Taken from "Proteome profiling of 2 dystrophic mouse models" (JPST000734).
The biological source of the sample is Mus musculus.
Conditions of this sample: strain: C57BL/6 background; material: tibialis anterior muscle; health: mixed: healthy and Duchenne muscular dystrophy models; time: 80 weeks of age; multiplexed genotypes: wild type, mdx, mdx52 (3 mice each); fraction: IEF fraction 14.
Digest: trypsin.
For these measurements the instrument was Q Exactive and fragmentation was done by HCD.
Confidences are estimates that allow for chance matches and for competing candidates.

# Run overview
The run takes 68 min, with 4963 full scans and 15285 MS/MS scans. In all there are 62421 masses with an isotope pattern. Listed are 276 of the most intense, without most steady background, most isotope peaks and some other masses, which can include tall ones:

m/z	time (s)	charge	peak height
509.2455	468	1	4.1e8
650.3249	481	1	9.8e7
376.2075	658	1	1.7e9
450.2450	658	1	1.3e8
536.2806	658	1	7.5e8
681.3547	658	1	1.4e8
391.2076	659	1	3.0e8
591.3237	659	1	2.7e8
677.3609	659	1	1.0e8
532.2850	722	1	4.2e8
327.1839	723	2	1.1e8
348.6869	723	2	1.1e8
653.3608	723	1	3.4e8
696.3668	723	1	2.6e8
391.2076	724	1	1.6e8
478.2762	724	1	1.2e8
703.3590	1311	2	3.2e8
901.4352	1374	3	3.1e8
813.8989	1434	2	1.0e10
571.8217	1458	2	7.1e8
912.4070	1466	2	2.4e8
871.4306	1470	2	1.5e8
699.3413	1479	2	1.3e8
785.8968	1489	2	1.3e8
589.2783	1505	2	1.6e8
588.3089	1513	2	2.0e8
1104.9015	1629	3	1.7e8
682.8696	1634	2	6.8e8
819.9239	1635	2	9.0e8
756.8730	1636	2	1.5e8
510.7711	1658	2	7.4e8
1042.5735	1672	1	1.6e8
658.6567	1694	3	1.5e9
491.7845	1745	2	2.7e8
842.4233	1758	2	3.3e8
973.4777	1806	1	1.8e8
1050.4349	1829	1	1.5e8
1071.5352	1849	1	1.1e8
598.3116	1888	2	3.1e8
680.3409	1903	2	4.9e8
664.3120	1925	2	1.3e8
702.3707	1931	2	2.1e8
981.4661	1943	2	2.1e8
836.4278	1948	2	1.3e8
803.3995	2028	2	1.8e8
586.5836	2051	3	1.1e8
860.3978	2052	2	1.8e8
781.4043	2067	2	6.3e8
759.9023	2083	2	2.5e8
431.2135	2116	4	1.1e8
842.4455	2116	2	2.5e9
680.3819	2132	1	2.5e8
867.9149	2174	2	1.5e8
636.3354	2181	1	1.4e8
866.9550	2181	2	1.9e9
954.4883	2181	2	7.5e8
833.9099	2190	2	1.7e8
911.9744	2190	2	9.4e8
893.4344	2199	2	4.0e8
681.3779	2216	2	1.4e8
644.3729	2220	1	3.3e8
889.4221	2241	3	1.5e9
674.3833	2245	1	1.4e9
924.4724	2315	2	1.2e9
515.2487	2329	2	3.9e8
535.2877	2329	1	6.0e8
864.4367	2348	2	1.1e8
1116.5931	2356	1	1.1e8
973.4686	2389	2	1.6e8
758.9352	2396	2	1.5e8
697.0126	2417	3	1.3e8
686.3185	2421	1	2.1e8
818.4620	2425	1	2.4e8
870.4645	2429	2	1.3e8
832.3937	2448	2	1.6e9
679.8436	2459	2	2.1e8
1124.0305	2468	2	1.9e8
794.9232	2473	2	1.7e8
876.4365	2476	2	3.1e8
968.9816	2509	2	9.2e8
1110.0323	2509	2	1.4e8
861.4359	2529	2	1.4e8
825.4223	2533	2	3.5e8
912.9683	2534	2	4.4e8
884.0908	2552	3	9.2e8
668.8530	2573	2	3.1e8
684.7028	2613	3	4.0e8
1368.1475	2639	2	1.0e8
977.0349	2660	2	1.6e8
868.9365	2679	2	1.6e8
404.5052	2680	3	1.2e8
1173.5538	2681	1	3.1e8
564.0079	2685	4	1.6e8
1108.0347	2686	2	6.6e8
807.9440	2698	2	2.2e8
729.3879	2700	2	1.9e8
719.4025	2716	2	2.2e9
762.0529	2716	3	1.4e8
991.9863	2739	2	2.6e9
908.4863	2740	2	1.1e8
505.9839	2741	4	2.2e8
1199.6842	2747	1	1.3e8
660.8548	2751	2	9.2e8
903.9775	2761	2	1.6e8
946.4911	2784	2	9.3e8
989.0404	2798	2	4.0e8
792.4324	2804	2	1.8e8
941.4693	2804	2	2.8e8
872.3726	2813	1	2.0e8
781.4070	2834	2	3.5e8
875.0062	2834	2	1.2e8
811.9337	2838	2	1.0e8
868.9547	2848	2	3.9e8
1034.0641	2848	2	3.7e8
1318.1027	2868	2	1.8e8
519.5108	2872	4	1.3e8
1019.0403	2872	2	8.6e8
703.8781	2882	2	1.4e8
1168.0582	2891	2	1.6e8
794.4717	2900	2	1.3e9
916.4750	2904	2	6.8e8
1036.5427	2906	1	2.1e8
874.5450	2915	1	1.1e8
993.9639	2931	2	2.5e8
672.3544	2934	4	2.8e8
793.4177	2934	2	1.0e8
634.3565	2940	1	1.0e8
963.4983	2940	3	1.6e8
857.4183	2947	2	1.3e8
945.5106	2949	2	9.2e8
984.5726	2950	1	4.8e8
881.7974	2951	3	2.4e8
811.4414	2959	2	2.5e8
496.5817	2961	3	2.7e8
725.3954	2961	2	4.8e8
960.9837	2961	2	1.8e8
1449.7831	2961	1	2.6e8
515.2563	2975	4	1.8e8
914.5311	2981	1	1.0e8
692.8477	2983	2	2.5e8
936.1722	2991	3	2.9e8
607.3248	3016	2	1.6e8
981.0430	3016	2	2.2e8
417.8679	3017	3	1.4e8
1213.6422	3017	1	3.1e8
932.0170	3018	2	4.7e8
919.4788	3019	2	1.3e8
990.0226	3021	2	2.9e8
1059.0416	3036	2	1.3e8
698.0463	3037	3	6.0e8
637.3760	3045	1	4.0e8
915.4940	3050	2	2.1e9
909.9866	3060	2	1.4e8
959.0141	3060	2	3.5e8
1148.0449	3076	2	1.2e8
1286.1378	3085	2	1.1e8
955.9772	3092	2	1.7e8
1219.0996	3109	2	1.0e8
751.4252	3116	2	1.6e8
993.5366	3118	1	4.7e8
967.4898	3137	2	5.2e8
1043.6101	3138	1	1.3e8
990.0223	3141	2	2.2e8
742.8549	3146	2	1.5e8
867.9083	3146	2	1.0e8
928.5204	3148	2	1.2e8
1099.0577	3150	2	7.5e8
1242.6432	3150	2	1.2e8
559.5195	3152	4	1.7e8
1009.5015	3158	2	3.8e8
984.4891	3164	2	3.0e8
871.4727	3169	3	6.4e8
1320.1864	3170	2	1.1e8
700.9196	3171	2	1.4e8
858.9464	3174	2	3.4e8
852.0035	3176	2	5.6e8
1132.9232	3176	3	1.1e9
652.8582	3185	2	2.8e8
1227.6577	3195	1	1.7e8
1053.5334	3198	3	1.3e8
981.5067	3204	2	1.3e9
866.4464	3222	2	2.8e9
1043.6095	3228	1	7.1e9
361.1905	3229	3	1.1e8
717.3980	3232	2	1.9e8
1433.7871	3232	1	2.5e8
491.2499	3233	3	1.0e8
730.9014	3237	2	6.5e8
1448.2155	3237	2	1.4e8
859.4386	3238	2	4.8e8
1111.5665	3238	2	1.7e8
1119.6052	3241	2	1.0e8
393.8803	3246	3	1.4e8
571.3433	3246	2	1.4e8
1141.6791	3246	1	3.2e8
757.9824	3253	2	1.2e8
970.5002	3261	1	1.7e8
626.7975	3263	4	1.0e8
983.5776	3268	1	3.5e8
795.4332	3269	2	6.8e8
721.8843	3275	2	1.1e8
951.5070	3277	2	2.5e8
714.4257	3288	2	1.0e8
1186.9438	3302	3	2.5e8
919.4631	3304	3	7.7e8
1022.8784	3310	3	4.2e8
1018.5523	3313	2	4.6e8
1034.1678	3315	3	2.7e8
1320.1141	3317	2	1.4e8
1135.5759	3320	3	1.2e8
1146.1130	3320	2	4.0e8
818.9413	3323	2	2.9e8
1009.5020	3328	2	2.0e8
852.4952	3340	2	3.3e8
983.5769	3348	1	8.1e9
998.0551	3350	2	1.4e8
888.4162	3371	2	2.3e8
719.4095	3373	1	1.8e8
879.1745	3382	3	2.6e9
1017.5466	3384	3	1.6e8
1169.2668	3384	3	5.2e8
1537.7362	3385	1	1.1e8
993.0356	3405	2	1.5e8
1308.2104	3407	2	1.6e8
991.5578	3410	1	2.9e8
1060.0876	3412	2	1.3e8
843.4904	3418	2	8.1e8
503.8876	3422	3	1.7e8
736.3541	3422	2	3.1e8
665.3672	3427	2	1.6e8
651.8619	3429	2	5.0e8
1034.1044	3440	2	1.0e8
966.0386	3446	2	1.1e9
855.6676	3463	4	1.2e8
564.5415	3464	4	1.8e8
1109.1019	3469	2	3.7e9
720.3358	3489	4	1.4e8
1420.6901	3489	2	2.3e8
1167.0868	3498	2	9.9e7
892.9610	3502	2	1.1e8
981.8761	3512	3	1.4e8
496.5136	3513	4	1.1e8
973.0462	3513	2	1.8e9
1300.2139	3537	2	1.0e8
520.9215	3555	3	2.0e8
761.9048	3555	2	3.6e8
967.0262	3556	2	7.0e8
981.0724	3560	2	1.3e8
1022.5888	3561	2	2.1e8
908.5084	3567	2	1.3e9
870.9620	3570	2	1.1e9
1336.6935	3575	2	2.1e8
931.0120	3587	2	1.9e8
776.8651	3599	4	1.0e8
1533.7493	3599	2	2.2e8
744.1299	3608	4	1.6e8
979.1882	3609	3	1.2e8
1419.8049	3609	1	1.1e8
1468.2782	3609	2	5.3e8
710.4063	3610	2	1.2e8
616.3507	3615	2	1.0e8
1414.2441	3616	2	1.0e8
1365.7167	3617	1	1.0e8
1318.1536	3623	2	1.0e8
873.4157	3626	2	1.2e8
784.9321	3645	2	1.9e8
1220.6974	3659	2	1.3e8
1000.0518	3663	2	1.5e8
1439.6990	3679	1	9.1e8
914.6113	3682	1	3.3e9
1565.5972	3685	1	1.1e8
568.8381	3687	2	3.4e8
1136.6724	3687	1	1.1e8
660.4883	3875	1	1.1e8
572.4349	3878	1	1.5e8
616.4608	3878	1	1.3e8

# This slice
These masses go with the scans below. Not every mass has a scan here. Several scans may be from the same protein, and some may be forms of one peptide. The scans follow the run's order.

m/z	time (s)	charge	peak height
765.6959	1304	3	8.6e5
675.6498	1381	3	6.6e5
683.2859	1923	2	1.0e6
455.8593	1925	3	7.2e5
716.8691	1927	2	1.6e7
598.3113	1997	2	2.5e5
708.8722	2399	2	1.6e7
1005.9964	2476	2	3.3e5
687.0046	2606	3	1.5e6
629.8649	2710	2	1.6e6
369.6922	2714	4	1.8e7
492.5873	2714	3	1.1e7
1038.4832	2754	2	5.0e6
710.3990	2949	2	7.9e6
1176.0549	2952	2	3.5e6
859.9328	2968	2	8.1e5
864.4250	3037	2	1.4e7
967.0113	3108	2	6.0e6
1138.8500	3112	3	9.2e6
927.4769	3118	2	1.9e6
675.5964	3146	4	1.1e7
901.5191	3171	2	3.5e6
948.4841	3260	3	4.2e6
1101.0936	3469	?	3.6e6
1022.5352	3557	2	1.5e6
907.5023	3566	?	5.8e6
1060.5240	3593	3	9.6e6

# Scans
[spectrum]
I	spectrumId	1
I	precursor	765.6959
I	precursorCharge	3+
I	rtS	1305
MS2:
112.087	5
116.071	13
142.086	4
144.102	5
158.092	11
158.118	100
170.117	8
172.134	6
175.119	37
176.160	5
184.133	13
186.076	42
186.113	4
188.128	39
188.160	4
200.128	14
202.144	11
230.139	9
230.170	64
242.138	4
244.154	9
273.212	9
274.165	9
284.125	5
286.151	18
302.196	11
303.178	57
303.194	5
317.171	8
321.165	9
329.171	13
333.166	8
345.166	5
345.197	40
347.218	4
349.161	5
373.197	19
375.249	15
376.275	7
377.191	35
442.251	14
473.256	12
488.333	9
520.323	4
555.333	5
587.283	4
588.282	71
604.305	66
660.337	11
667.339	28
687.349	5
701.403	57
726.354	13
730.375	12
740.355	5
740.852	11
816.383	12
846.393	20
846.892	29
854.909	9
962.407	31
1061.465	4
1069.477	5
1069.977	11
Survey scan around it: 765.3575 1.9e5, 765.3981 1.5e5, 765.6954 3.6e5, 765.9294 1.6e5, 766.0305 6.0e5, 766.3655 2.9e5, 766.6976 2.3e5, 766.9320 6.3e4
What each peak is: 175.119 [y1] | 303.178 [y2] | 604.305 [y5] | 816.383 [y7] | 667.339 [y9++] | 345.197 [b1] | 473.256 [b2] | 588.282 [b3] | 687.349 [b4] | 962.407 [b6] | 660.337 [b7++] | 740.355 [b8++] | 846.393 [b10++] | 158.092 [y1-NH3] | 286.151 [y2-NH3] | 587.283 [y5-NH3] | 284.125 [int. PDA] | 730.375 [int. DK(+229.16)C(+57.02)P] | 112.087 [imm R-NH3] | 230.170 [cleaved tag] | 846.892 [b10++ isotope]
Candidate: (+229.16)-DQDVC(+57.02)DK(+229.16)C(+57.02)PDATEQR
P(correct): 0.99
Close rivals: nothing close

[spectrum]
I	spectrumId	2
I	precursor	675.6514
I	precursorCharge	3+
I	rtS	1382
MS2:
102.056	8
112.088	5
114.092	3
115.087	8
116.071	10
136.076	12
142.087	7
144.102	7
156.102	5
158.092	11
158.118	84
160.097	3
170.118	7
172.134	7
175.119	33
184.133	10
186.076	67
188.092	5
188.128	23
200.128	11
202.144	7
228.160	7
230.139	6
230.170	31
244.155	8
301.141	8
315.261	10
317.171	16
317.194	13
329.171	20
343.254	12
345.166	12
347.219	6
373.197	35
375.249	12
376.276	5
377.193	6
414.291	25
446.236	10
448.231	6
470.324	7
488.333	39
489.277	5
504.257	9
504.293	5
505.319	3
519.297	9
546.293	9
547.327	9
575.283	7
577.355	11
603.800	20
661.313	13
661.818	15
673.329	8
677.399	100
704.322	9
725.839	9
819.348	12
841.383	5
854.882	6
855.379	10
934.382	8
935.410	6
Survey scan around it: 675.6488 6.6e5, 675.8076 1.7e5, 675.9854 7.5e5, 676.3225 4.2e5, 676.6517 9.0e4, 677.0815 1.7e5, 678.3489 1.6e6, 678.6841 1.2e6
What each peak is: 175.119 [y1] | 317.194 [y3] | 446.236 [y4] | 575.283 [y5] | 704.322 [y6] | 819.348 [y7] | 934.382 [y8] | 343.254 [b1] | 414.291 [b2] | 577.355 [b3] | 546.293 [b7++] | 603.800 [b8++] | 661.313 [b9++] | 725.839 [b10++] | 854.882 [b12++] | 158.092 [y1-NH3] | 315.261 [a1] | 448.231 [int. YQR] | 102.056 [imm E] | 112.088 [imm R-NH3] | 136.076 [imm Y] | 230.170 [cleaved tag] | 661.818 [b9++ isotope] | 855.379 [b12++ isotope]
Candidate: (+229.16)-IAYQRN(+0.98)DDDEEEAAR
P(correct): 0.70
Close rivals: (+229.16)-IAYQ(+0.98)RNDDDEEEAAR (0.25)

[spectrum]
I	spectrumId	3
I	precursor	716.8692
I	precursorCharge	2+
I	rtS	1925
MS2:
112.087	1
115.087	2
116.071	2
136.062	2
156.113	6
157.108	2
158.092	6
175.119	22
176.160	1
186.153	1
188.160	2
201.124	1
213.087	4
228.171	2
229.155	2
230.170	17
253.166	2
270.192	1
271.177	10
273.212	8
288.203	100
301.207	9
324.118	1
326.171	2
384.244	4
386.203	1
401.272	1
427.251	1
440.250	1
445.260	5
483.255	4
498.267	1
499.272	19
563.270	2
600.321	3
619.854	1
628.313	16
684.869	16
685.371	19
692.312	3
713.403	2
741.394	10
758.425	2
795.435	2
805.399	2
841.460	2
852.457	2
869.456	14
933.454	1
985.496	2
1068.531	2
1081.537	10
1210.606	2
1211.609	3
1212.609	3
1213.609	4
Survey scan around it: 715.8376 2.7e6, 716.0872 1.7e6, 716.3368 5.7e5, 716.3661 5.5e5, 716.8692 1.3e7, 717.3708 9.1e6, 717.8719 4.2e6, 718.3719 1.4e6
What each peak is: 175.119 [y1] | 288.203 [y2] | 985.496 [y8] | 301.207 [b1] | 563.270 [b3] | 692.312 [b4] | 805.399 [b5] | 933.454 [b6] | 157.108 [y1-H2O] | 158.092 [y1-NH3] | 270.192 [y2-H2O] | 271.177 [y2-NH3] | 386.203 [y3-NH3] | 483.255 [y4-NH3] | 852.457 [y7-H2O] | 1068.531 [y9-CH4SO] | 384.244 [b2-CH4SO] | 499.272 [b3-CH4SO] | 628.313 [b4-CH4SO] | 741.394 [b5-CH4SO] | 869.456 [b6-CH4SO] | 1081.537 [b8-CH4SO] | 273.212 [a1] | 684.869 [prec-CH4SO++] | 213.087 [int. PD] | 326.171 [int. PDL] | 112.087 [imm R-NH3] | 230.170 [cleaved tag] | 685.371 [prec-CH4SO++ isotope]
Candidate: (+229.16)-AM(+15.99)DEIQPDLR
P(correct): 0.99
Close rivals: nothing close

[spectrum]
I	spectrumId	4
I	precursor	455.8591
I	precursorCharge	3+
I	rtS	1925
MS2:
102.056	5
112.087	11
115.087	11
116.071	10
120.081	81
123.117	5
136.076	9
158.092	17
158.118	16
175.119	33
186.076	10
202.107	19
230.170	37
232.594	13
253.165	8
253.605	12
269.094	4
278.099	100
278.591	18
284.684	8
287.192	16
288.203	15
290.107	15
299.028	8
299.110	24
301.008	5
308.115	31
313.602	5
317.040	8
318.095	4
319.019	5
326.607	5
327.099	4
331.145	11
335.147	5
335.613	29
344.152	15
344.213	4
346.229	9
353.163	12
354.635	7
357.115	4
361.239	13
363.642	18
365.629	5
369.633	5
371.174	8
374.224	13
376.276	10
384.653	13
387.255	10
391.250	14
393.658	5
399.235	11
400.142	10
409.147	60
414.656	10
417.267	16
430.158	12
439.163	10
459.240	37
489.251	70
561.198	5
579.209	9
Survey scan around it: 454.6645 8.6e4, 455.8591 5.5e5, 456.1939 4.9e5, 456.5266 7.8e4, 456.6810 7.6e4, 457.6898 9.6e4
What each peak is: 175.119 [y1] | 288.203 [y2] | 308.115 [y4++] | 365.629 [y5++] | 439.163 [y6++] | 287.192 [b1] | 374.224 [b2] | 489.251 [b3] | 158.092 [y1-NH3] | 299.110 [y4-H2O++] | 357.115 [y5-NH3++] | 430.158 [y6-H2O++] | 346.229 [a2] | 112.087 [imm R-NH3] | 120.081 [imm F] | 230.170 [cleaved tag]
Candidate: (+229.16)-GSDFDC(+57.02)ELR, carrying a calcium ion in place of two protons (+37.947 Da) at an undetermined site
P(correct): 0.90
Close rivals: nothing close

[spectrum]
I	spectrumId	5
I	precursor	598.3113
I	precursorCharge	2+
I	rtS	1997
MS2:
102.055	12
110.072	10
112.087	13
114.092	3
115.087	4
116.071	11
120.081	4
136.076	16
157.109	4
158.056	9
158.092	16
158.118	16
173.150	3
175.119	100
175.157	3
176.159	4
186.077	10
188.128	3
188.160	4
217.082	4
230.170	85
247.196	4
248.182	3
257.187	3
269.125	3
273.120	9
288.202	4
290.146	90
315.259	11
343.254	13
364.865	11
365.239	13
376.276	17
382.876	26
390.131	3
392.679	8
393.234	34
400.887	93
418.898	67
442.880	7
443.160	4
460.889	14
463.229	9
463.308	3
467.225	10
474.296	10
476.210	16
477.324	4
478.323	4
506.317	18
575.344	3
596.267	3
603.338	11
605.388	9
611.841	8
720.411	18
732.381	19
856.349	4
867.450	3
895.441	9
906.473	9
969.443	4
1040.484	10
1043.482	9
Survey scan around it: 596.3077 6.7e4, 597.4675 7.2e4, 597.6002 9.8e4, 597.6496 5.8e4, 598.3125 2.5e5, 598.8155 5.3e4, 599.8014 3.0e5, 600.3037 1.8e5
What each peak is: 175.119 [y1] | 290.146 [y2] | 476.210 [y4] | 393.234 [b1] | 506.317 [b2] | 605.388 [b3] | 720.411 [b4] | 906.473 [b6] | 157.109 [y1-H2O] | 158.092 [y1-NH3] | 273.120 [y2-NH3] | 365.239 [a1] | 478.323 [a2] | 112.087 [imm R-NH3] | 136.076 [imm Y] | 230.170 [cleaved tag]
Candidate: (+229.16)-YIVDADDR
P(correct): 0.99
Close rivals: nothing close

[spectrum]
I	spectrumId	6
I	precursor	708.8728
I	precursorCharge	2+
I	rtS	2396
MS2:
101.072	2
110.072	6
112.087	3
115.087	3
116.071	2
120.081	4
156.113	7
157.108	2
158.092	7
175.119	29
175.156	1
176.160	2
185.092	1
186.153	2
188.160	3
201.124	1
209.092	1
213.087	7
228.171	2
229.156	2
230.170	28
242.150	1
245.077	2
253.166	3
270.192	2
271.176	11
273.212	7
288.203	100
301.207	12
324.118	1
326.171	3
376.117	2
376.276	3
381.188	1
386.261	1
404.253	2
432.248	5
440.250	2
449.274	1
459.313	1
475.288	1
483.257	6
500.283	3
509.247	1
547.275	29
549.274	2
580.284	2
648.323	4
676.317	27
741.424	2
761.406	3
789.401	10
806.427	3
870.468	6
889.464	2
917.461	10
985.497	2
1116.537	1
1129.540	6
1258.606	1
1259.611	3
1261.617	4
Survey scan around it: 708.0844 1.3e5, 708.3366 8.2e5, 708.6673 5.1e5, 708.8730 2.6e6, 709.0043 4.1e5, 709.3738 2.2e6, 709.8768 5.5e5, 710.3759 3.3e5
Compared with scan 3, the neutral mass is about 15.99 Da lighter. Recurring here: that scan's b1, y1, y2 and y8. Moved by the same mass: scan 3's b3 to 547.275, b4 to 676.317, b5 to 789.401, b6 to 917.461.
What each peak is: 175.119 [y1] | 288.203 [y2] | 500.283 [y4] | 741.424 [y6] | 870.468 [y7] | 985.497 [y8] | 1116.537 [y9] | 301.207 [b1] | 432.248 [b2] | 547.275 [b3] | 676.317 [b4] | 789.401 [b5] | 917.461 [b6] | 1129.540 [b8] | 157.108 [y1-H2O] | 158.092 [y1-NH3] | 270.192 [y2-H2O] | 271.176 [y2-NH3] | 483.257 [y4-NH3] | 273.212 [a1] | 404.253 [a2] | 648.323 [a4] | 761.406 [a5] | 889.464 [a6] | 185.092 [int. PD-CO] | 213.087 [int. PD] | 242.150 [int. IQ] | 245.077 [int. DE] | 326.171 [int. PDL] | 376.117 [int. MDE] | 101.072 [imm Q] | 112.087 [imm R-NH3] | 230.170 [cleaved tag]
Candidate: (+229.16)-AMDEIQPDLR
P(correct): 0.99
Close rivals: nothing close

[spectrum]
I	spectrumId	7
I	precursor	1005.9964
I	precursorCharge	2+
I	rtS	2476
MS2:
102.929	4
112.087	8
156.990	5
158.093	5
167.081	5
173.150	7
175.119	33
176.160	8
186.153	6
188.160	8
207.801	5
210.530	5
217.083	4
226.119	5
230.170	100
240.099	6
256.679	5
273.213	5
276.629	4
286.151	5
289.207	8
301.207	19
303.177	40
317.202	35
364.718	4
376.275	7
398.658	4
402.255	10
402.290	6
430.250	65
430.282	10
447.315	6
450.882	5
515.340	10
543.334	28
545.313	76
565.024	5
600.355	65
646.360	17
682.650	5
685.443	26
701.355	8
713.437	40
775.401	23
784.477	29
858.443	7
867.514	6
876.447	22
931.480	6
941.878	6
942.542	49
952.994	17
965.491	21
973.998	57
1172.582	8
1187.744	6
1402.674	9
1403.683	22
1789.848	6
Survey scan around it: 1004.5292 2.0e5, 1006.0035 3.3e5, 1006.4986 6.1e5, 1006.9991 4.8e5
What each peak is: 175.119 [y1] | 303.177 [y2] | 317.202 [b1] | 430.282 [b2] | 545.313 [b3] | 646.360 [b4] | 775.401 [b5] | 876.447 [b6] | 158.093 [y1-NH3] | 286.151 [y2-NH3] | 701.355 [y6-CH4SO] | 1172.582 [y10-CH4SO] | 1402.674 [y12-CH4SO] | 858.443 [b6-H2O] | 289.207 [a1] | 402.290 [a2] | 973.998 [prec-CH4SO++] | 112.087 [imm R-NH3] | 230.170 [cleaved tag]
Candidate: (+229.16)-SLDTETLQEM(+15.99)VSEQR
P(correct): 0.99
Close rivals: nothing close

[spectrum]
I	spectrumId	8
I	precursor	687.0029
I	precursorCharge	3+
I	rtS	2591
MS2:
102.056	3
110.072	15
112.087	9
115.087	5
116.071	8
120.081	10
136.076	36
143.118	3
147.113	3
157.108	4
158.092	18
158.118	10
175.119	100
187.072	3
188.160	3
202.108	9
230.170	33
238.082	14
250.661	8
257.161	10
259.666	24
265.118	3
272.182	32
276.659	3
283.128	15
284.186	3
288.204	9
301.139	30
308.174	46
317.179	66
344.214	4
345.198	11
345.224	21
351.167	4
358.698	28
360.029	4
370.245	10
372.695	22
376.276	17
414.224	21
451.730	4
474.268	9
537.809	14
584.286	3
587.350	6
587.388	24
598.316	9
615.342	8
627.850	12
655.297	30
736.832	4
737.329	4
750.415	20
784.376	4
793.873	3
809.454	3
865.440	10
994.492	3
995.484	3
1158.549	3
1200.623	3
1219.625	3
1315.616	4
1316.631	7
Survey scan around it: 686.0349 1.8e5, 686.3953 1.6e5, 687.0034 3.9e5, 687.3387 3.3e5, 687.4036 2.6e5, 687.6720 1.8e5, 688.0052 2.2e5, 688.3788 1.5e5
What each peak is: 175.119 [y1] | 288.204 [y2] | 345.224 [y3] | 474.268 [y4] | 587.350 [y5] | 750.415 [y6] | 865.440 [y7] | 994.492 [y8] | 1315.616 [y11] | 344.214 [b1] | 250.661 [b2++] | 615.342 [b3] | 308.174 [b3++] | 372.695 [b4++] | 451.730 [b6++] | 655.297 [b9++] | 736.832 [b10++] | 157.108 [y1-H2O] | 158.092 [y1-NH3] | 598.316 [b3-NH3] | 784.376 [b5-NH3] | 187.072 [int. Q(+0.98)G] | 265.118 [int. TY] | 102.056 [imm E] | 112.087 [imm R-NH3] | 136.076 [imm Y] | 230.170 [cleaved tag] | 737.329 [b10++ isotope]
Candidate: (+229.16)-NRDQ(+0.98)GTYEDYLEGLR
P(correct): 0.99
Close rivals: nothing close

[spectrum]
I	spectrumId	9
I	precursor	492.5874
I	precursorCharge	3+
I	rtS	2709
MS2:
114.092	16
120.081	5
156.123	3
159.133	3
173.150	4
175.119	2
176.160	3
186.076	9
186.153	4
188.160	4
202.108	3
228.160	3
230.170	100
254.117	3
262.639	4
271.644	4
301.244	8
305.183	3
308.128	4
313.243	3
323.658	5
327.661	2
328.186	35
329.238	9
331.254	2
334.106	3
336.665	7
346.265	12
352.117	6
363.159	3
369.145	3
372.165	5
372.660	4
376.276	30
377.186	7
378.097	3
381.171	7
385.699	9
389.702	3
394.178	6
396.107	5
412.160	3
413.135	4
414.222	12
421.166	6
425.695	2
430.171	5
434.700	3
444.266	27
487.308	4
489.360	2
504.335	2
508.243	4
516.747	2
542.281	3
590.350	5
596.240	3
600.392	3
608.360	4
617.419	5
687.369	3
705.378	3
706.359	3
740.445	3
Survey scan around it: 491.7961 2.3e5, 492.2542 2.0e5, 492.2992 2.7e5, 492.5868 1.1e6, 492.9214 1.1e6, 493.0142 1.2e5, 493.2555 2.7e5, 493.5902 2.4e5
What each peak is: 376.276 [y1] | 504.335 [y2] | 617.419 [y3] | 385.699 [y4++] | 516.747 [y6++] | 329.238 [b1] | 444.266 [b2] | 706.359 [b4] | 487.308 [y2-NH3] | 600.392 [y3-NH3] | 377.186 [y4-NH3++] | 434.700 [y5-NH3++] | 301.244 [a1] | 120.081 [imm F] | 230.170 [cleaved tag]
Candidate: (+229.16)-VDFDDIQK(+229.16) plus a calcium ion in place of two protons (+37.947 Da), site not determined
P(correct): 0.90
Close rivals: nothing close

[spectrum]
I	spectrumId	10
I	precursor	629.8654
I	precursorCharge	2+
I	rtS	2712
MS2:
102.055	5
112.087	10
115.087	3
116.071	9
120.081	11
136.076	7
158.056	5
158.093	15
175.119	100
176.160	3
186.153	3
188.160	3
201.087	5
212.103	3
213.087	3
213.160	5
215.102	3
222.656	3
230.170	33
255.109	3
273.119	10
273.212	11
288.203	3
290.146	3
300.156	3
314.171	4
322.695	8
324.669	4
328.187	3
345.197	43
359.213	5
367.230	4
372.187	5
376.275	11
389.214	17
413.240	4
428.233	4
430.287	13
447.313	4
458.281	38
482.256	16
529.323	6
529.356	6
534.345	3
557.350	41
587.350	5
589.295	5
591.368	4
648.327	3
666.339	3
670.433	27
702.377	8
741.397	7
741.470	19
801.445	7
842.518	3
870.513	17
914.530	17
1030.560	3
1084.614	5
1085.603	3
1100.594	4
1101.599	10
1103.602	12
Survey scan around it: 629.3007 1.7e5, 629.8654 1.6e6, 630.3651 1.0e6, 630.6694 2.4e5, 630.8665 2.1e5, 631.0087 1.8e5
What each peak is: 175.119 [y1] | 290.146 [y2] | 389.214 [y3] | 589.295 [y5] | 702.377 [y6] | 801.445 [y7] | 914.530 [y8] | 345.197 [b1] | 458.281 [b2] | 557.350 [b3] | 670.433 [b4] | 741.470 [b5] | 870.513 [b6] | 1084.614 [b8] | 158.093 [y1-NH3] | 273.119 [y2-NH3] | 372.187 [y3-NH3] | 430.287 [a2] | 529.356 [a3] | 842.518 [a6] | 201.087 [int. AE] | 213.160 [int. LV] | 215.102 [int. VD] | 300.156 [int. AEV] | 314.171 [int. LAE] | 413.240 [int. VLAE] | 102.055 [imm E] | 112.087 [imm R-NH3] | 230.170 [cleaved tag]
Candidate: (+229.16)-DLVLAEVDR
P(correct): 0.99
Close rivals: nothing close

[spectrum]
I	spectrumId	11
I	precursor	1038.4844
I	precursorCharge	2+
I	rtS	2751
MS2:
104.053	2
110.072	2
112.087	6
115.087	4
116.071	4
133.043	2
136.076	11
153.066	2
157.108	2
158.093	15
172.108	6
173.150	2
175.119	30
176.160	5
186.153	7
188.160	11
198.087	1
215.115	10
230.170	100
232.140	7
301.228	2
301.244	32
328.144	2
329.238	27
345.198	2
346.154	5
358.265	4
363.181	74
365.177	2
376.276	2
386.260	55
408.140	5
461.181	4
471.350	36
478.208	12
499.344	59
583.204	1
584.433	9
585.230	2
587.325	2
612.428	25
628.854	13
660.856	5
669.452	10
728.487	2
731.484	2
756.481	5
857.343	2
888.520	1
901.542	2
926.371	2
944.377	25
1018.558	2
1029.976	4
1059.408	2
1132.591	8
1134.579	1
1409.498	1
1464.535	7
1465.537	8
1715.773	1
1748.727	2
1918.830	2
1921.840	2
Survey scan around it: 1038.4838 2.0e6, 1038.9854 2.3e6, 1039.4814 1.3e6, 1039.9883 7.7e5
What each peak is: 175.119 [y1] | 232.140 [y2] | 363.181 [y3] | 478.208 [y4] | 857.343 [y7] | 944.377 [y8] | 1059.408 [y9] | 1464.535 [y13] | 329.238 [b1] | 386.260 [b2] | 499.344 [b3] | 612.428 [b4] | 669.452 [b5] | 756.481 [b6] | 1132.591 [b9] | 157.108 [y1-H2O] | 158.093 [y1-NH3] | 215.115 [y2-NH3] | 346.154 [y3-NH3] | 461.181 [y4-NH3] | 926.371 [y8-H2O] | 301.244 [a1] | 358.265 [a2] | 471.350 [a3] | 584.433 [a4] | 728.487 [a6] | 1029.976 [prec-NH3++] | 408.140 [int. YED] | 104.053 [imm M] | 112.087 [imm R-NH3] | 133.043 [imm C(cam)] | 136.076 [imm Y] | 230.170 [cleaved tag] | 1465.537 [y13 isotope]
Candidate: (+229.16)-VGLIGSC(+57.02)TN(+0.98)SSYEDMGR
P(correct): 0.99
Close rivals: nothing close

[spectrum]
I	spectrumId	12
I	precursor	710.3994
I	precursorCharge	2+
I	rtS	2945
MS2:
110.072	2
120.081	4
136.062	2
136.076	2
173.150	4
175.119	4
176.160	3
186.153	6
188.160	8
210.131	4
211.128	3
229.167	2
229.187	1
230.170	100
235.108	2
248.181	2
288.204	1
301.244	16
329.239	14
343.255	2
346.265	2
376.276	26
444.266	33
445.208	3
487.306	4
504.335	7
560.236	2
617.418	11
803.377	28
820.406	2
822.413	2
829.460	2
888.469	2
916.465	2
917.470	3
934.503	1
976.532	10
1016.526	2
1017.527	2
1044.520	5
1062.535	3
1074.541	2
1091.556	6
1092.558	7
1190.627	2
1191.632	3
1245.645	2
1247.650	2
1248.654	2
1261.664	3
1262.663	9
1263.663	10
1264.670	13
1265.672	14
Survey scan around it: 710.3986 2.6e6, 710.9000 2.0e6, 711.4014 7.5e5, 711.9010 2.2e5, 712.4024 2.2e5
What each peak is: 376.276 [y1] | 504.335 [y2] | 617.418 [y3] | 829.460 [y5] | 976.532 [y6] | 1091.556 [y7] | 329.239 [b1] | 444.266 [b2] | 803.377 [b5] | 916.465 [b6] | 1044.520 [b7] | 487.306 [y2-NH3] | 301.244 [a1] | 888.469 [a6] | 1016.526 [a7] | 120.081 [imm F] | 230.170 [cleaved tag] | 917.470 [b6 isotope] | 1017.527 [a7 isotope] | 1092.558 [y7 isotope]
Candidate: (+229.16)-VDFD(-18.01)DIQK(+229.16)
P(correct): 0.45
Close rivals: (+229.16)-VDFDD(-18.01)IQK(+229.16) (0.45)

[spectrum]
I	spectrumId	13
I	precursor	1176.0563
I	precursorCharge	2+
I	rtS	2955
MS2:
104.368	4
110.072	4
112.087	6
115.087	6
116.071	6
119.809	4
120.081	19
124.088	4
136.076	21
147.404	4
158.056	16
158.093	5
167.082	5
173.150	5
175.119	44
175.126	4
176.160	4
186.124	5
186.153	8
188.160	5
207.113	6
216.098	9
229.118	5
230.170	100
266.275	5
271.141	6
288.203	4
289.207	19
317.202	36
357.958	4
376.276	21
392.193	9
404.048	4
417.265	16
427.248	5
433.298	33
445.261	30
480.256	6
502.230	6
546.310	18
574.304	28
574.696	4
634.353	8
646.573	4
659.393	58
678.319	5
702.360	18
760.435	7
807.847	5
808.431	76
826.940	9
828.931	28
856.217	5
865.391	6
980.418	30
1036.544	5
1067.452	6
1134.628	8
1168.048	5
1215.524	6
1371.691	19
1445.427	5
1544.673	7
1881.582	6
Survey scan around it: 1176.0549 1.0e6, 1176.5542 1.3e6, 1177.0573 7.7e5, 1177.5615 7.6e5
What each peak is: 175.119 [y1] | 480.256 [y4] | 808.431 [y7] | 1036.544 [y9] | 1371.691 [y12] | 317.202 [b1] | 445.261 [b2] | 574.304 [b3] | 702.360 [b4] | 865.391 [b5] | 980.418 [b6] | 1067.452 [b7] | 158.093 [y1-NH3] | 392.193 [y3-NH3] | 678.319 [y6-NH3] | 427.248 [b2-H2O] | 289.207 [a1] | 417.265 [a2] | 546.310 [a3] | 216.098 [int. NT] | 229.118 [int. LD] | 112.087 [imm R-NH3] | 120.081 [imm F] | 136.076 [imm Y] | 230.170 [cleaved tag]
Candidate: (+229.16)-SQEQM(+31.99)DSFTLDINTAYAR
P(correct): 0.90
Close rivals: nothing close

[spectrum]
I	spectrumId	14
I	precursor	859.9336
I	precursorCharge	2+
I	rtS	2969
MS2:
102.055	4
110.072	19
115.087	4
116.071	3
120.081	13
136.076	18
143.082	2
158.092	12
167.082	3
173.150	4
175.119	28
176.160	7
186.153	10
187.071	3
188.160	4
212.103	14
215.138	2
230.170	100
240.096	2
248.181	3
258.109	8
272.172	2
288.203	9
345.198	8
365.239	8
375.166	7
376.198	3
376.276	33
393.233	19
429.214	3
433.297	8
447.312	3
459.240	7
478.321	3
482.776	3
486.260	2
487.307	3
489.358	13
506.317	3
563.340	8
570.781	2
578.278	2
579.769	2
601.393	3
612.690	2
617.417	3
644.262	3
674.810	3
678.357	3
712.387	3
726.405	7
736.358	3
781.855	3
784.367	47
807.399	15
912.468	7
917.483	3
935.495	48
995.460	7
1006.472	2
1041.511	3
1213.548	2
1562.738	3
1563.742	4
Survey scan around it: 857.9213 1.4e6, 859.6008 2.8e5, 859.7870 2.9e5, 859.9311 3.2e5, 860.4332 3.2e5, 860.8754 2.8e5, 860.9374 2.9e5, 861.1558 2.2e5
What each peak is: 175.119 [y1] | 678.357 [y6] | 807.399 [y7] | 1213.548 [y11] | 393.233 [b1] | 506.317 [b2] | 563.340 [b3] | 726.405 [b4] | 912.468 [b6] | 1041.511 [b7] | 158.092 [y1-NH3] | 376.198 [y3-NH3] | 365.239 [a1] | 478.321 [a2] | 240.096 [int. GEA-H2O] | 258.109 [int. GEA] | 102.055 [imm E] | 120.081 [imm F] | 136.076 [imm Y] | 230.170 [cleaved tag]
Candidate: (+229.16)-YLGYAN(+0.98)EVGEAFR
P(correct): 0.99
Close rivals: nothing close

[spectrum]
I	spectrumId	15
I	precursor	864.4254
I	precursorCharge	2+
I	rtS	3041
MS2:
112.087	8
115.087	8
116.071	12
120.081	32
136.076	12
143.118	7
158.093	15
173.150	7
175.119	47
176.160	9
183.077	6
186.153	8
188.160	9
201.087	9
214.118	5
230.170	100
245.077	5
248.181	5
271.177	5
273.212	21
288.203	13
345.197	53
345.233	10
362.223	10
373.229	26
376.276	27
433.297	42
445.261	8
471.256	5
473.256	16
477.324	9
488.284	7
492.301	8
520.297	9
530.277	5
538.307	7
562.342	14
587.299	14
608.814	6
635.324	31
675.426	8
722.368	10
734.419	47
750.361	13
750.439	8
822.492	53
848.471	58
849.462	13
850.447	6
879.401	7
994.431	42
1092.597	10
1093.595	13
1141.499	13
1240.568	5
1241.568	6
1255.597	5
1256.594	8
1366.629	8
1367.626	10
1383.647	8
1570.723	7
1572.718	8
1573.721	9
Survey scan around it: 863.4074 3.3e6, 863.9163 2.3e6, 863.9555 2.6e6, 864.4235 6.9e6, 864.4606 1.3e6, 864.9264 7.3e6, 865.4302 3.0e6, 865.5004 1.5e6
What each peak is: 175.119 [y1] | 288.203 [y2] | 488.284 [y4] | 734.419 [y6] | 1255.597 [y11] | 345.197 [b1] | 473.256 [b2] | 530.277 [b3] | 587.299 [b4] | 750.361 [b5] | 879.401 [b6] | 994.431 [b7] | 1141.499 [b8] | 1240.568 [b9] | 158.093 [y1-NH3] | 271.177 [y2-NH3] | 471.256 [y4-NH3] | 1366.629 [y12-NH3] | 445.261 [a2] | 722.368 [a5] | 112.087 [imm R-NH3] | 120.081 [imm F] | 136.076 [imm Y] | 230.170 [cleaved tag] | 1241.568 [b9 isotope] | 1256.594 [y11 isotope] | 1367.626 [y12-NH3 isotope]
Candidate: (+229.16)-DQGGYEDFVE(+14.02)GLR
P(correct): 0.90
Close rivals: nothing close

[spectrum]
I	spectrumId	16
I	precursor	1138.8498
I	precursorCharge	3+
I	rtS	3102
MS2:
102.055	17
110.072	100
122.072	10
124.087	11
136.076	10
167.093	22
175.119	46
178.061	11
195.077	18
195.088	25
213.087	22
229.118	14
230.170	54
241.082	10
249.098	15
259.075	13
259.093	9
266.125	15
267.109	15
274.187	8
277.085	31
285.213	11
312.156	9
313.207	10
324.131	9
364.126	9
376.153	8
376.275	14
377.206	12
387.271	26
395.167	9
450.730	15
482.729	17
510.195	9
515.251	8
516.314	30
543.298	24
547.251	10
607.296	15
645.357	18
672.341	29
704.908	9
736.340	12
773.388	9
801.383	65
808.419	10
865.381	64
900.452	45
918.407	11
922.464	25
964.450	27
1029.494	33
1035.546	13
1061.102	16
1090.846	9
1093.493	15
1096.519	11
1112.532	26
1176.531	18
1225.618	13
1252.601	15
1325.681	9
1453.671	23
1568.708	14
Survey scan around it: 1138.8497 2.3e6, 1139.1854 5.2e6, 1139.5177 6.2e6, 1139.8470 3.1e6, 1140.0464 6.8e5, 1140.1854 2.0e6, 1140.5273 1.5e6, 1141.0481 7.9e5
What each peak is: 175.119 [y1] | 274.187 [y2] | 387.271 [y3] | 516.314 [y4] | 645.357 [y5] | 808.419 [y6] | 922.464 [y7] | 1035.546 [y8] | 1252.601 [y10] | 1453.671 [y12] | 1568.708 [y13] | 377.206 [b1] | 607.296 [b3] | 736.340 [b4] | 865.381 [b5] | 964.450 [b6] | 1093.493 [b7] | 543.298 [b3-CH4SO] | 672.341 [b4-CH4SO] | 801.383 [b5-CH4SO] | 900.452 [b6-CH4SO] | 1029.494 [b7-CH4SO] | 1176.531 [b8-CH4SO] | 266.125 [int. AGH] | 324.131 [int. GHE] | 376.153 [int. VEM(+15.99)] | 395.167 [int. AGHE] | 102.055 [imm E] | 110.072 [imm H] | 136.076 [imm Y] | 230.170 [cleaved tag]
Candidate: (+229.16)-M(+15.99)TEEEVEM(+15.99)LVAGHEDSNGC(+57.02)INYEELVR
P(correct): 0.99
Close rivals: nothing close

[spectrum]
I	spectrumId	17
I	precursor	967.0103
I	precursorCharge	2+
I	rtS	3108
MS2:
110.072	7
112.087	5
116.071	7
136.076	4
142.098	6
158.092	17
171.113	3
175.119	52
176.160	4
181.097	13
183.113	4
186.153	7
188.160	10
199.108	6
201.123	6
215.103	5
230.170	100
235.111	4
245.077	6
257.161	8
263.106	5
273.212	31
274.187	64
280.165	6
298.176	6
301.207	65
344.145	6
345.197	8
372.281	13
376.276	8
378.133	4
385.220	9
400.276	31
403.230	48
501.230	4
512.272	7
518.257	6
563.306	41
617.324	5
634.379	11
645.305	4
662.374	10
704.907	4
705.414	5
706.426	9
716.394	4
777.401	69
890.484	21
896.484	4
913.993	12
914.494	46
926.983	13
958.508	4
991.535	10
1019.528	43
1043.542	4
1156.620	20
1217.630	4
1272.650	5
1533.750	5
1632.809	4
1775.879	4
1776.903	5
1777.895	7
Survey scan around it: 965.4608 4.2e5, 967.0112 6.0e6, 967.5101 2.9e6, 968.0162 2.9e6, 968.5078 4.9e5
What each peak is: 175.119 [y1] | 274.187 [y2] | 403.230 [y3] | 518.257 [y4] | 617.324 [y5] | 716.394 [y6] | 914.494 [y8] | 1043.542 [y9] | 1156.620 [y10] | 1533.750 [y13] | 1632.809 [y14] | 301.207 [b1] | 400.276 [b2] | 563.306 [b3] | 662.374 [b4] | 777.401 [b5] | 890.484 [b6] | 1019.528 [b7] | 1217.630 [b9] | 158.092 [y1-NH3] | 257.161 [y2-NH3] | 385.220 [y3-H2O] | 501.230 [y4-NH3] | 896.484 [y8-H2O] | 273.212 [a1] | 372.281 [a2] | 634.379 [a4] | 991.535 [a7] | 171.113 [int. PT-CO] | 181.097 [int. PT-H2O] | 183.113 [int. TV-H2O] | 199.108 [int. PT] | 201.123 [int. TV] | 215.103 [int. VD] | 235.111 [int. VM(+31.99)-CO] | 245.077 [int. DE] | 263.106 [int. VM(+31.99)] | 280.165 [int. PTV-H2O] | 298.176 [int. PTV] | 344.145 [int. VDE] | 378.133 [int. M(+31.99)VD] | 512.272 [int. PTVVD] | 112.087 [imm R-NH3] | 230.170 [cleaved tag]
Candidate: (+229.16)-AVM(+31.99)VDLEPTVVDEVR
P(correct): 0.90
Close rivals: nothing close

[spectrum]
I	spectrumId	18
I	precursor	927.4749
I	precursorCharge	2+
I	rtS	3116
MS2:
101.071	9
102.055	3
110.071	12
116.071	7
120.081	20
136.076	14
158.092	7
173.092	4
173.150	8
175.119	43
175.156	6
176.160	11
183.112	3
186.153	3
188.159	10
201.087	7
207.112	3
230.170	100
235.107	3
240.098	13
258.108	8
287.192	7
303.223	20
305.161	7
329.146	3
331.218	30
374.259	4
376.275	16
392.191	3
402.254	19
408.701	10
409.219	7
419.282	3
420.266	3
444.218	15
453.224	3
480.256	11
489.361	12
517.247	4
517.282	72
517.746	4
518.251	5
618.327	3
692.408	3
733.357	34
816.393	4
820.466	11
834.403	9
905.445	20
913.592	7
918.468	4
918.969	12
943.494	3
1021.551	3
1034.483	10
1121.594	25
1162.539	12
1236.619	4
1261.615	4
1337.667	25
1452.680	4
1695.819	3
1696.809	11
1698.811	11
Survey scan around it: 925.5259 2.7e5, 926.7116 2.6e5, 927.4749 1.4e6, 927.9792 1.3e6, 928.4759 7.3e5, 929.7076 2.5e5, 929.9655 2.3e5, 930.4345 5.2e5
What each peak is: 175.119 [y1] | 409.219 [y3] | 480.256 [y4] | 692.408 [y6] | 820.466 [y7] | 1121.594 [y10] | 1236.619 [y11] | 1337.667 [y12] | 331.218 [b1] | 402.254 [b2] | 517.282 [b3] | 618.327 [b4] | 733.357 [b5] | 834.403 [b6] | 905.445 [b7] | 1034.483 [b8] | 1162.539 [b9] | 1261.615 [b10] | 158.092 [y1-NH3] | 305.161 [y2-NH3] | 392.191 [y3-NH3] | 816.393 [b6-H2O] | 303.223 [a1] | 374.259 [a2] | 918.468 [prec-H2O++] | 918.969 [prec-NH3++] | 173.092 [int. TA] | 201.087 [int. AE] | 207.112 [int. SF-CO] | 235.107 [int. SF] | 240.098 [int. EQ-H2O] | 258.108 [int. EQ] | 329.146 [int. AEQ] | 101.071 [imm Q] | 102.055 [imm E] | 120.081 [imm F] | 230.170 [cleaved tag]
Candidate: (+229.16)-TADTDTAEQVIASFR
P(correct): 0.99
Close rivals: nothing close

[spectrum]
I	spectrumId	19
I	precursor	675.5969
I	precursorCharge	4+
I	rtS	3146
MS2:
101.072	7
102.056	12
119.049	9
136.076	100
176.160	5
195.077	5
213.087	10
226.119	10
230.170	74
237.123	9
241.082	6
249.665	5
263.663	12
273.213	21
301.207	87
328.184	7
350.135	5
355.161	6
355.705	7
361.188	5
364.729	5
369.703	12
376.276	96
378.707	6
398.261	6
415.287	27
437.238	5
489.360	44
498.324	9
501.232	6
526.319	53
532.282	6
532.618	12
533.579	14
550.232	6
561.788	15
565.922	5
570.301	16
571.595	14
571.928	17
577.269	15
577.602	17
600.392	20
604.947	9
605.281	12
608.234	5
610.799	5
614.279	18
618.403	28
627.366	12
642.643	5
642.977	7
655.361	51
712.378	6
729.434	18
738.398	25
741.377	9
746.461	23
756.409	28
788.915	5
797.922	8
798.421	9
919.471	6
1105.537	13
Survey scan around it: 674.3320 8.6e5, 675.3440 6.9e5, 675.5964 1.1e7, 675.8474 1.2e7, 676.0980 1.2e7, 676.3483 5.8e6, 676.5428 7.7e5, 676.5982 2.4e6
What each peak is: 376.276 [y1] | 489.360 [y2] | 618.403 [y3] | 746.461 [y4] | 741.377 [y11++] | 797.922 [y12++] | 301.207 [b1] | 398.261 [b2] | 526.319 [b3] | 655.361 [b4] | 756.409 [b5] | 919.471 [b6] | 1105.537 [b8] | 600.392 [y3-H2O] | 729.434 [y4-NH3] | 364.729 [y4-H2O++] | 788.915 [y12-H2O++] | 738.398 [b5-H2O] | 273.213 [a1] | 498.324 [a3] | 627.366 [a4] | 226.119 [int. PQ] | 350.135 [int. YAD] | 355.161 [int. PQE] | 101.072 [imm Q] | 102.056 [imm E] | 136.076 [imm Y] | 230.170 [cleaved tag] | 798.421 [y12++ isotope]
Candidate: (+229.16)-APQETYADIGGLDNQIQEIK(+229.16), carrying a calcium ion in place of two protons (+37.947 Da) at an undetermined site
P(correct): 0.90
Close rivals: nothing close

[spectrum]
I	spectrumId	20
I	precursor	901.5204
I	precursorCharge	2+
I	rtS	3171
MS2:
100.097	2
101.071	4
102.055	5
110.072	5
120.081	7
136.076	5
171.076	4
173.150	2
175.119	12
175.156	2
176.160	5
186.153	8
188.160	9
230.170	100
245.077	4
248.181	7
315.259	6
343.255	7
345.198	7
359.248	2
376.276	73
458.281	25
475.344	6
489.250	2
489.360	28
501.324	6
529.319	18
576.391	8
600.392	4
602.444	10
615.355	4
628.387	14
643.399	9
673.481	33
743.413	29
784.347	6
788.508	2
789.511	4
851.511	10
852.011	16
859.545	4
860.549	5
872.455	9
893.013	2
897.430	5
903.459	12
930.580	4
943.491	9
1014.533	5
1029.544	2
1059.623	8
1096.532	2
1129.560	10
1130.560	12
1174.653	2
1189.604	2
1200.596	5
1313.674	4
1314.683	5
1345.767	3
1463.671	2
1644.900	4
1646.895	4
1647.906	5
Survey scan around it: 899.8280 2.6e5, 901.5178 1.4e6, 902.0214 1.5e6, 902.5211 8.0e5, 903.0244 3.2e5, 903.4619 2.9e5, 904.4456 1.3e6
What each peak is: 376.276 [y1] | 489.360 [y2] | 602.444 [y3] | 673.481 [y4] | 788.508 [y5] | 859.545 [y6] | 930.580 [y7] | 1059.623 [y8] | 1174.653 [y9] | 458.281 [b1] | 529.319 [b2] | 628.387 [b3] | 743.413 [b4] | 872.455 [b5] | 943.491 [b6] | 1014.533 [b7] | 1129.560 [b8] | 1200.596 [b9] | 1313.674 [b10] | 359.248 [y1-NH3] | 501.324 [a2] | 600.392 [a3] | 893.013 [prec-NH3++] | 245.077 [int. DE] | 102.055 [imm E] | 230.170 [cleaved tag] | 860.549 [y6 isotope] | 1130.560 [b8 isotope] | 1314.683 [b10 isotope]
Candidate: (+229.16)-K(+100.02)AVDEAADALLK(+229.16)
P(correct): 0.90
Close rivals: nothing close

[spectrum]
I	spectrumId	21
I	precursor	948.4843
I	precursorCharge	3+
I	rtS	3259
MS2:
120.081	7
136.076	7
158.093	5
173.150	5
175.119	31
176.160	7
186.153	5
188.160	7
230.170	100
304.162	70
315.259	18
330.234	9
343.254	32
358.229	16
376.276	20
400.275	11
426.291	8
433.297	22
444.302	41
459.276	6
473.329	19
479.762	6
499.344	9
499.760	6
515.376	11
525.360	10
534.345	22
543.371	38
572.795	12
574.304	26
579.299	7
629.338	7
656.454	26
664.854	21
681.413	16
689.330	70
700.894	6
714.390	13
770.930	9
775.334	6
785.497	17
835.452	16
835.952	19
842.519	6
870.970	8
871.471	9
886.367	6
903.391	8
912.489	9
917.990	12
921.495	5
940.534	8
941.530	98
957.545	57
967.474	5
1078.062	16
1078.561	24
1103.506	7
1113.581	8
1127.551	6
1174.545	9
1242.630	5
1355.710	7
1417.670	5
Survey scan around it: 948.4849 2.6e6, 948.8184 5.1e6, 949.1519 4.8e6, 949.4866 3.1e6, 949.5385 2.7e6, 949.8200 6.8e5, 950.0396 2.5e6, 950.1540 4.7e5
What each peak is: 175.119 [y1] | 304.162 [y2] | 775.334 [y6] | 903.391 [y7] | 1103.506 [y9] | 1174.545 [y10] | 1078.062 [y19++] | 358.229 [b1] | 459.276 [b2] | 574.304 [b3] | 689.330 [b4] | 479.762 [b6++] | 572.795 [b8++] | 629.338 [b9++] | 664.854 [b10++] | 714.390 [b11++] | 770.930 [b12++] | 835.452 [b13++] | 870.970 [b14++] | 921.495 [b15++] | 158.093 [y1-NH3] | 886.367 [y7-NH3] | 499.760 [b7-NH3++] | 1127.551 [b8-NH3] | 912.489 [b15-H2O++] | 330.234 [a1] | 230.170 [cleaved tag] | 835.952 [b13++ isotope] | 871.471 [b14++ isotope] | 1078.561 [y19++ isotope]
Candidate: (+229.16)-QTDDLRGEIAVLEATVQNNQDER
P(correct): 0.99
Close rivals: nothing close

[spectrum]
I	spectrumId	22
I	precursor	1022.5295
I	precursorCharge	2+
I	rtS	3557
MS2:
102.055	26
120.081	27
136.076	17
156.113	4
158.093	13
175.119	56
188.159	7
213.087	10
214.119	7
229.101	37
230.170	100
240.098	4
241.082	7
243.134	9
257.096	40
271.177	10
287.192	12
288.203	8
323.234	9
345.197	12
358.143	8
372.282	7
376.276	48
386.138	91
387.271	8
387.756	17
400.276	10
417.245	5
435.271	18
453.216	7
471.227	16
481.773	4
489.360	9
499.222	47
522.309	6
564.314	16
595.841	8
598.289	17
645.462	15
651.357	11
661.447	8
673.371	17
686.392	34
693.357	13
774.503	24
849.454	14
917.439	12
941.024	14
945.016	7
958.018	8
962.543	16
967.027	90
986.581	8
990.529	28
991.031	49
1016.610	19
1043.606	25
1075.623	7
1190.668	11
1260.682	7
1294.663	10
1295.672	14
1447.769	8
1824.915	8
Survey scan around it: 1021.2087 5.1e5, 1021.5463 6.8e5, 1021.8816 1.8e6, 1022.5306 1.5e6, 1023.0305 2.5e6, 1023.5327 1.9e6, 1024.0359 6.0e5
What each peak is: 175.119 [y1] | 288.203 [y2] | 435.271 [y3] | 564.314 [y4] | 693.357 [y5] | 686.392 [b3] | 849.454 [b4] | 962.543 [b5] | 1075.623 [b6] | 158.093 [y1-NH3] | 271.177 [y2-NH3] | 1294.663 [y10-CH4SO] | 990.529 [prec-CH4SO++] | 102.055 [imm E] | 120.081 [imm F] | 136.076 [imm Y] | 230.170 [cleaved tag] | 991.031 [prec-CH4SO++ isotope] | 1295.672 [y10-CH4SO isotope]
Candidate: (+229.16)-IK(+100.02)DYLLM(+15.99)EEEFIR
P(correct): 0.85
Close rivals: nothing close

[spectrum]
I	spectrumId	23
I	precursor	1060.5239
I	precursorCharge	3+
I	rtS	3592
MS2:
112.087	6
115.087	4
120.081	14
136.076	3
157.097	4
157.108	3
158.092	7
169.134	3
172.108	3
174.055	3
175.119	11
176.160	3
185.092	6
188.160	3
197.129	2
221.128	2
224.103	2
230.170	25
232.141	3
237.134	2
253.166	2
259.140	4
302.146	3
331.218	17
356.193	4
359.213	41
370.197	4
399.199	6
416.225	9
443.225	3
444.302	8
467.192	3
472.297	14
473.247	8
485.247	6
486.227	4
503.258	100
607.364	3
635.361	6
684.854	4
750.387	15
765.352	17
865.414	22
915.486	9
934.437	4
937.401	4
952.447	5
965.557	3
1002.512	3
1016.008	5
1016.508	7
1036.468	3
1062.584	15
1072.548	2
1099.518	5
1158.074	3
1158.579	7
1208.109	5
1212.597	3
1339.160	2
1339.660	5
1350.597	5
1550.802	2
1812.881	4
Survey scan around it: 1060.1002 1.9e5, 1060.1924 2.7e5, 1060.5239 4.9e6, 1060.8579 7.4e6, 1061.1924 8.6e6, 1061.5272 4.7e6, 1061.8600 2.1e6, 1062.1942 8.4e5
What each peak is: 175.119 [y1] | 232.141 [y2] | 416.225 [y4] | 503.258 [y5] | 765.352 [y7] | 937.401 [y9] | 1036.468 [y10] | 1158.074 [y20++] | 359.213 [b1] | 472.297 [b2] | 635.361 [b3] | 750.387 [b4] | 865.414 [b5] | 952.447 [b6] | 1099.518 [b7] | 1212.597 [b8] | 684.854 [b9++] | 1016.008 [b14++] | 1072.548 [b15++] | 1208.109 [b18++] | 1339.160 [b20++] | 157.108 [y1-H2O] | 158.092 [y1-NH3] | 302.146 [y3-NH3] | 399.199 [y4-NH3] | 485.247 [y5-H2O] | 486.227 [y5-NH3] | 1350.597 [y12-NH3] | 934.437 [b6-H2O] | 331.218 [a1] | 444.302 [a2] | 607.364 [a3] | 157.097 [int. VG] | 169.134 [int. PV-CO] | 185.092 [int. SP] | 197.129 [int. PV] | 467.192 [int. TFW(+31.99)] | 112.087 [imm R-NH3] | 120.081 [imm F] | 136.076 [imm Y] | 230.170 [cleaved tag] | 1016.508 [b14++ isotope] | 1158.579 [y20++ isotope] | 1339.660 [b20++ isotope]
Candidate: (+229.16)-EIYDDSFIRPVTFW(+31.99)IVGDFDSPSGR
P(correct): 0.90
Close rivals: nothing close

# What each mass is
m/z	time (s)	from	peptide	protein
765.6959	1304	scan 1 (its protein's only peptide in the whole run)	(+229.16)-DQDVC(+57.02)DK(+229.16)C(+57.02)PDATEQR	Dhx32 (rests on one peptide)
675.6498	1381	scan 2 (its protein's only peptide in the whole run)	(+229.16)-IAYQRN(+0.98)DDDEEEAAR (site uncertain)	Cald1 (rests on one peptide)
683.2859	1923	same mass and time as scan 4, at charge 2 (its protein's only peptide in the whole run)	(+229.16)-GSDFDC(+57.02)ELR + a calcium ion in place of two protons (+37.947 Da) (site open)	Hnrnpk (rests on one peptide)
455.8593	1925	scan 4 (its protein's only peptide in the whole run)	(+229.16)-GSDFDC(+57.02)ELR + a calcium ion in place of two protons (+37.947 Da) (site open)	Hnrnpk (rests on one peptide)
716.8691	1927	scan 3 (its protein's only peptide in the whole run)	(+229.16)-AM(+15.99)DEIQPDLR	Vps28 (rests on one peptide)
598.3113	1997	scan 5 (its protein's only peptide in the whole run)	(+229.16)-YIVDADDR	Bsg (rests on one peptide)
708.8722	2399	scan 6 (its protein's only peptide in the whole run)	(+229.16)-AMDEIQPDLR	Vps28 (rests on one peptide)
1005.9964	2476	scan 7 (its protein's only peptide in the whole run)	(+229.16)-SLDTETLQEM(+15.99)VSEQR	Lrsam1 (rests on one peptide)
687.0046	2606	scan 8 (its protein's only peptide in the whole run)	(+229.16)-NRDQ(+0.98)GTYEDYLEGLR	Myl6b (rests on one peptide)
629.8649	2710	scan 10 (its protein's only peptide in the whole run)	(+229.16)-DLVLAEVDR	Rbfa (rests on one peptide)
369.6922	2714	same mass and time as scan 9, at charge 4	(+229.16)-VDFDDIQK(+229.16) + a calcium ion in place of two protons (+37.947 Da) (site open)	Tnnt3
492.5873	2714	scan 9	(+229.16)-VDFDDIQK(+229.16) + a calcium ion in place of two protons (+37.947 Da) (site open)	Tnnt3
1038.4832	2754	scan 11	(+229.16)-VGLIGSC(+57.02)TN(+0.98)SSYEDMGR	Aco2
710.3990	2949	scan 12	(+229.16)-VDFD(-18.01)DIQK(+229.16) (site uncertain)	Tnnt3
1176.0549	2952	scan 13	(+229.16)-SQEQM(+31.99)DSFTLDINTAYAR	Immt
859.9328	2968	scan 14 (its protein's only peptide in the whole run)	(+229.16)-YLGYAN(+0.98)EVGEAFR	Mtfp1 (rests on one peptide)
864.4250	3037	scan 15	(+229.16)-DQGGYEDFVE(+14.02)GLR	Myl1
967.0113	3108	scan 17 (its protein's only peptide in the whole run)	(+229.16)-AVM(+31.99)VDLEPTVVDEVR	Tuba8 (rests on one peptide)
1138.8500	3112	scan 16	(+229.16)-M(+15.99)TEEEVEM(+15.99)LVAGHEDSNGC(+57.02)INYEELVR	a variant or close relative of Myl1
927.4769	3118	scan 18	(+229.16)-TADTDTAEQVIASFR	Actn2
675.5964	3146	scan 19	(+229.16)-APQETYADIGGLDNQIQEIK(+229.16) with a calcium ion in place of two protons (+37.947 Da) (unlocalised)	Psmc1
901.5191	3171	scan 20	(+229.16)-K(+100.02)AVDEAADALLK(+229.16)	Immt
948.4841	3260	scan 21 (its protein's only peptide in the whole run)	(+229.16)-QTDDLRGEIAVLEATVQNNQDER	Eea1 (rests on one peptide)
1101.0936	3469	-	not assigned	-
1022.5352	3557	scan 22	(+229.16)-IK(+100.02)DYLLM(+15.99)EEEFIR	Psmc1
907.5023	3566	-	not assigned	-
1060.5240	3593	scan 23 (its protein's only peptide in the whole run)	(+229.16)-EIYDDSFIRPVTFW(+31.99)IVGDFDSPSGR	Uggt1 (rests on one peptide)

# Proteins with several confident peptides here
- Scans 13 and 20: 2 peptides of MICOS complex subunit Mic60 (Immt, Q8CAQ8). These scans cover residues 285-296 and 527-544 of its 757 residues.
- Scans 15 and 16: 2 peptides of Myosin light chain 1/3, skeletal muscle isoform (Myl1, P05977) or of its close relatives.
- Scans 19 and 22: 2 peptides of 26S proteasome regulatory subunit 4 (Psmc1, P62192). These scans cover residues 68-80 and 179-198 of its 440 residues.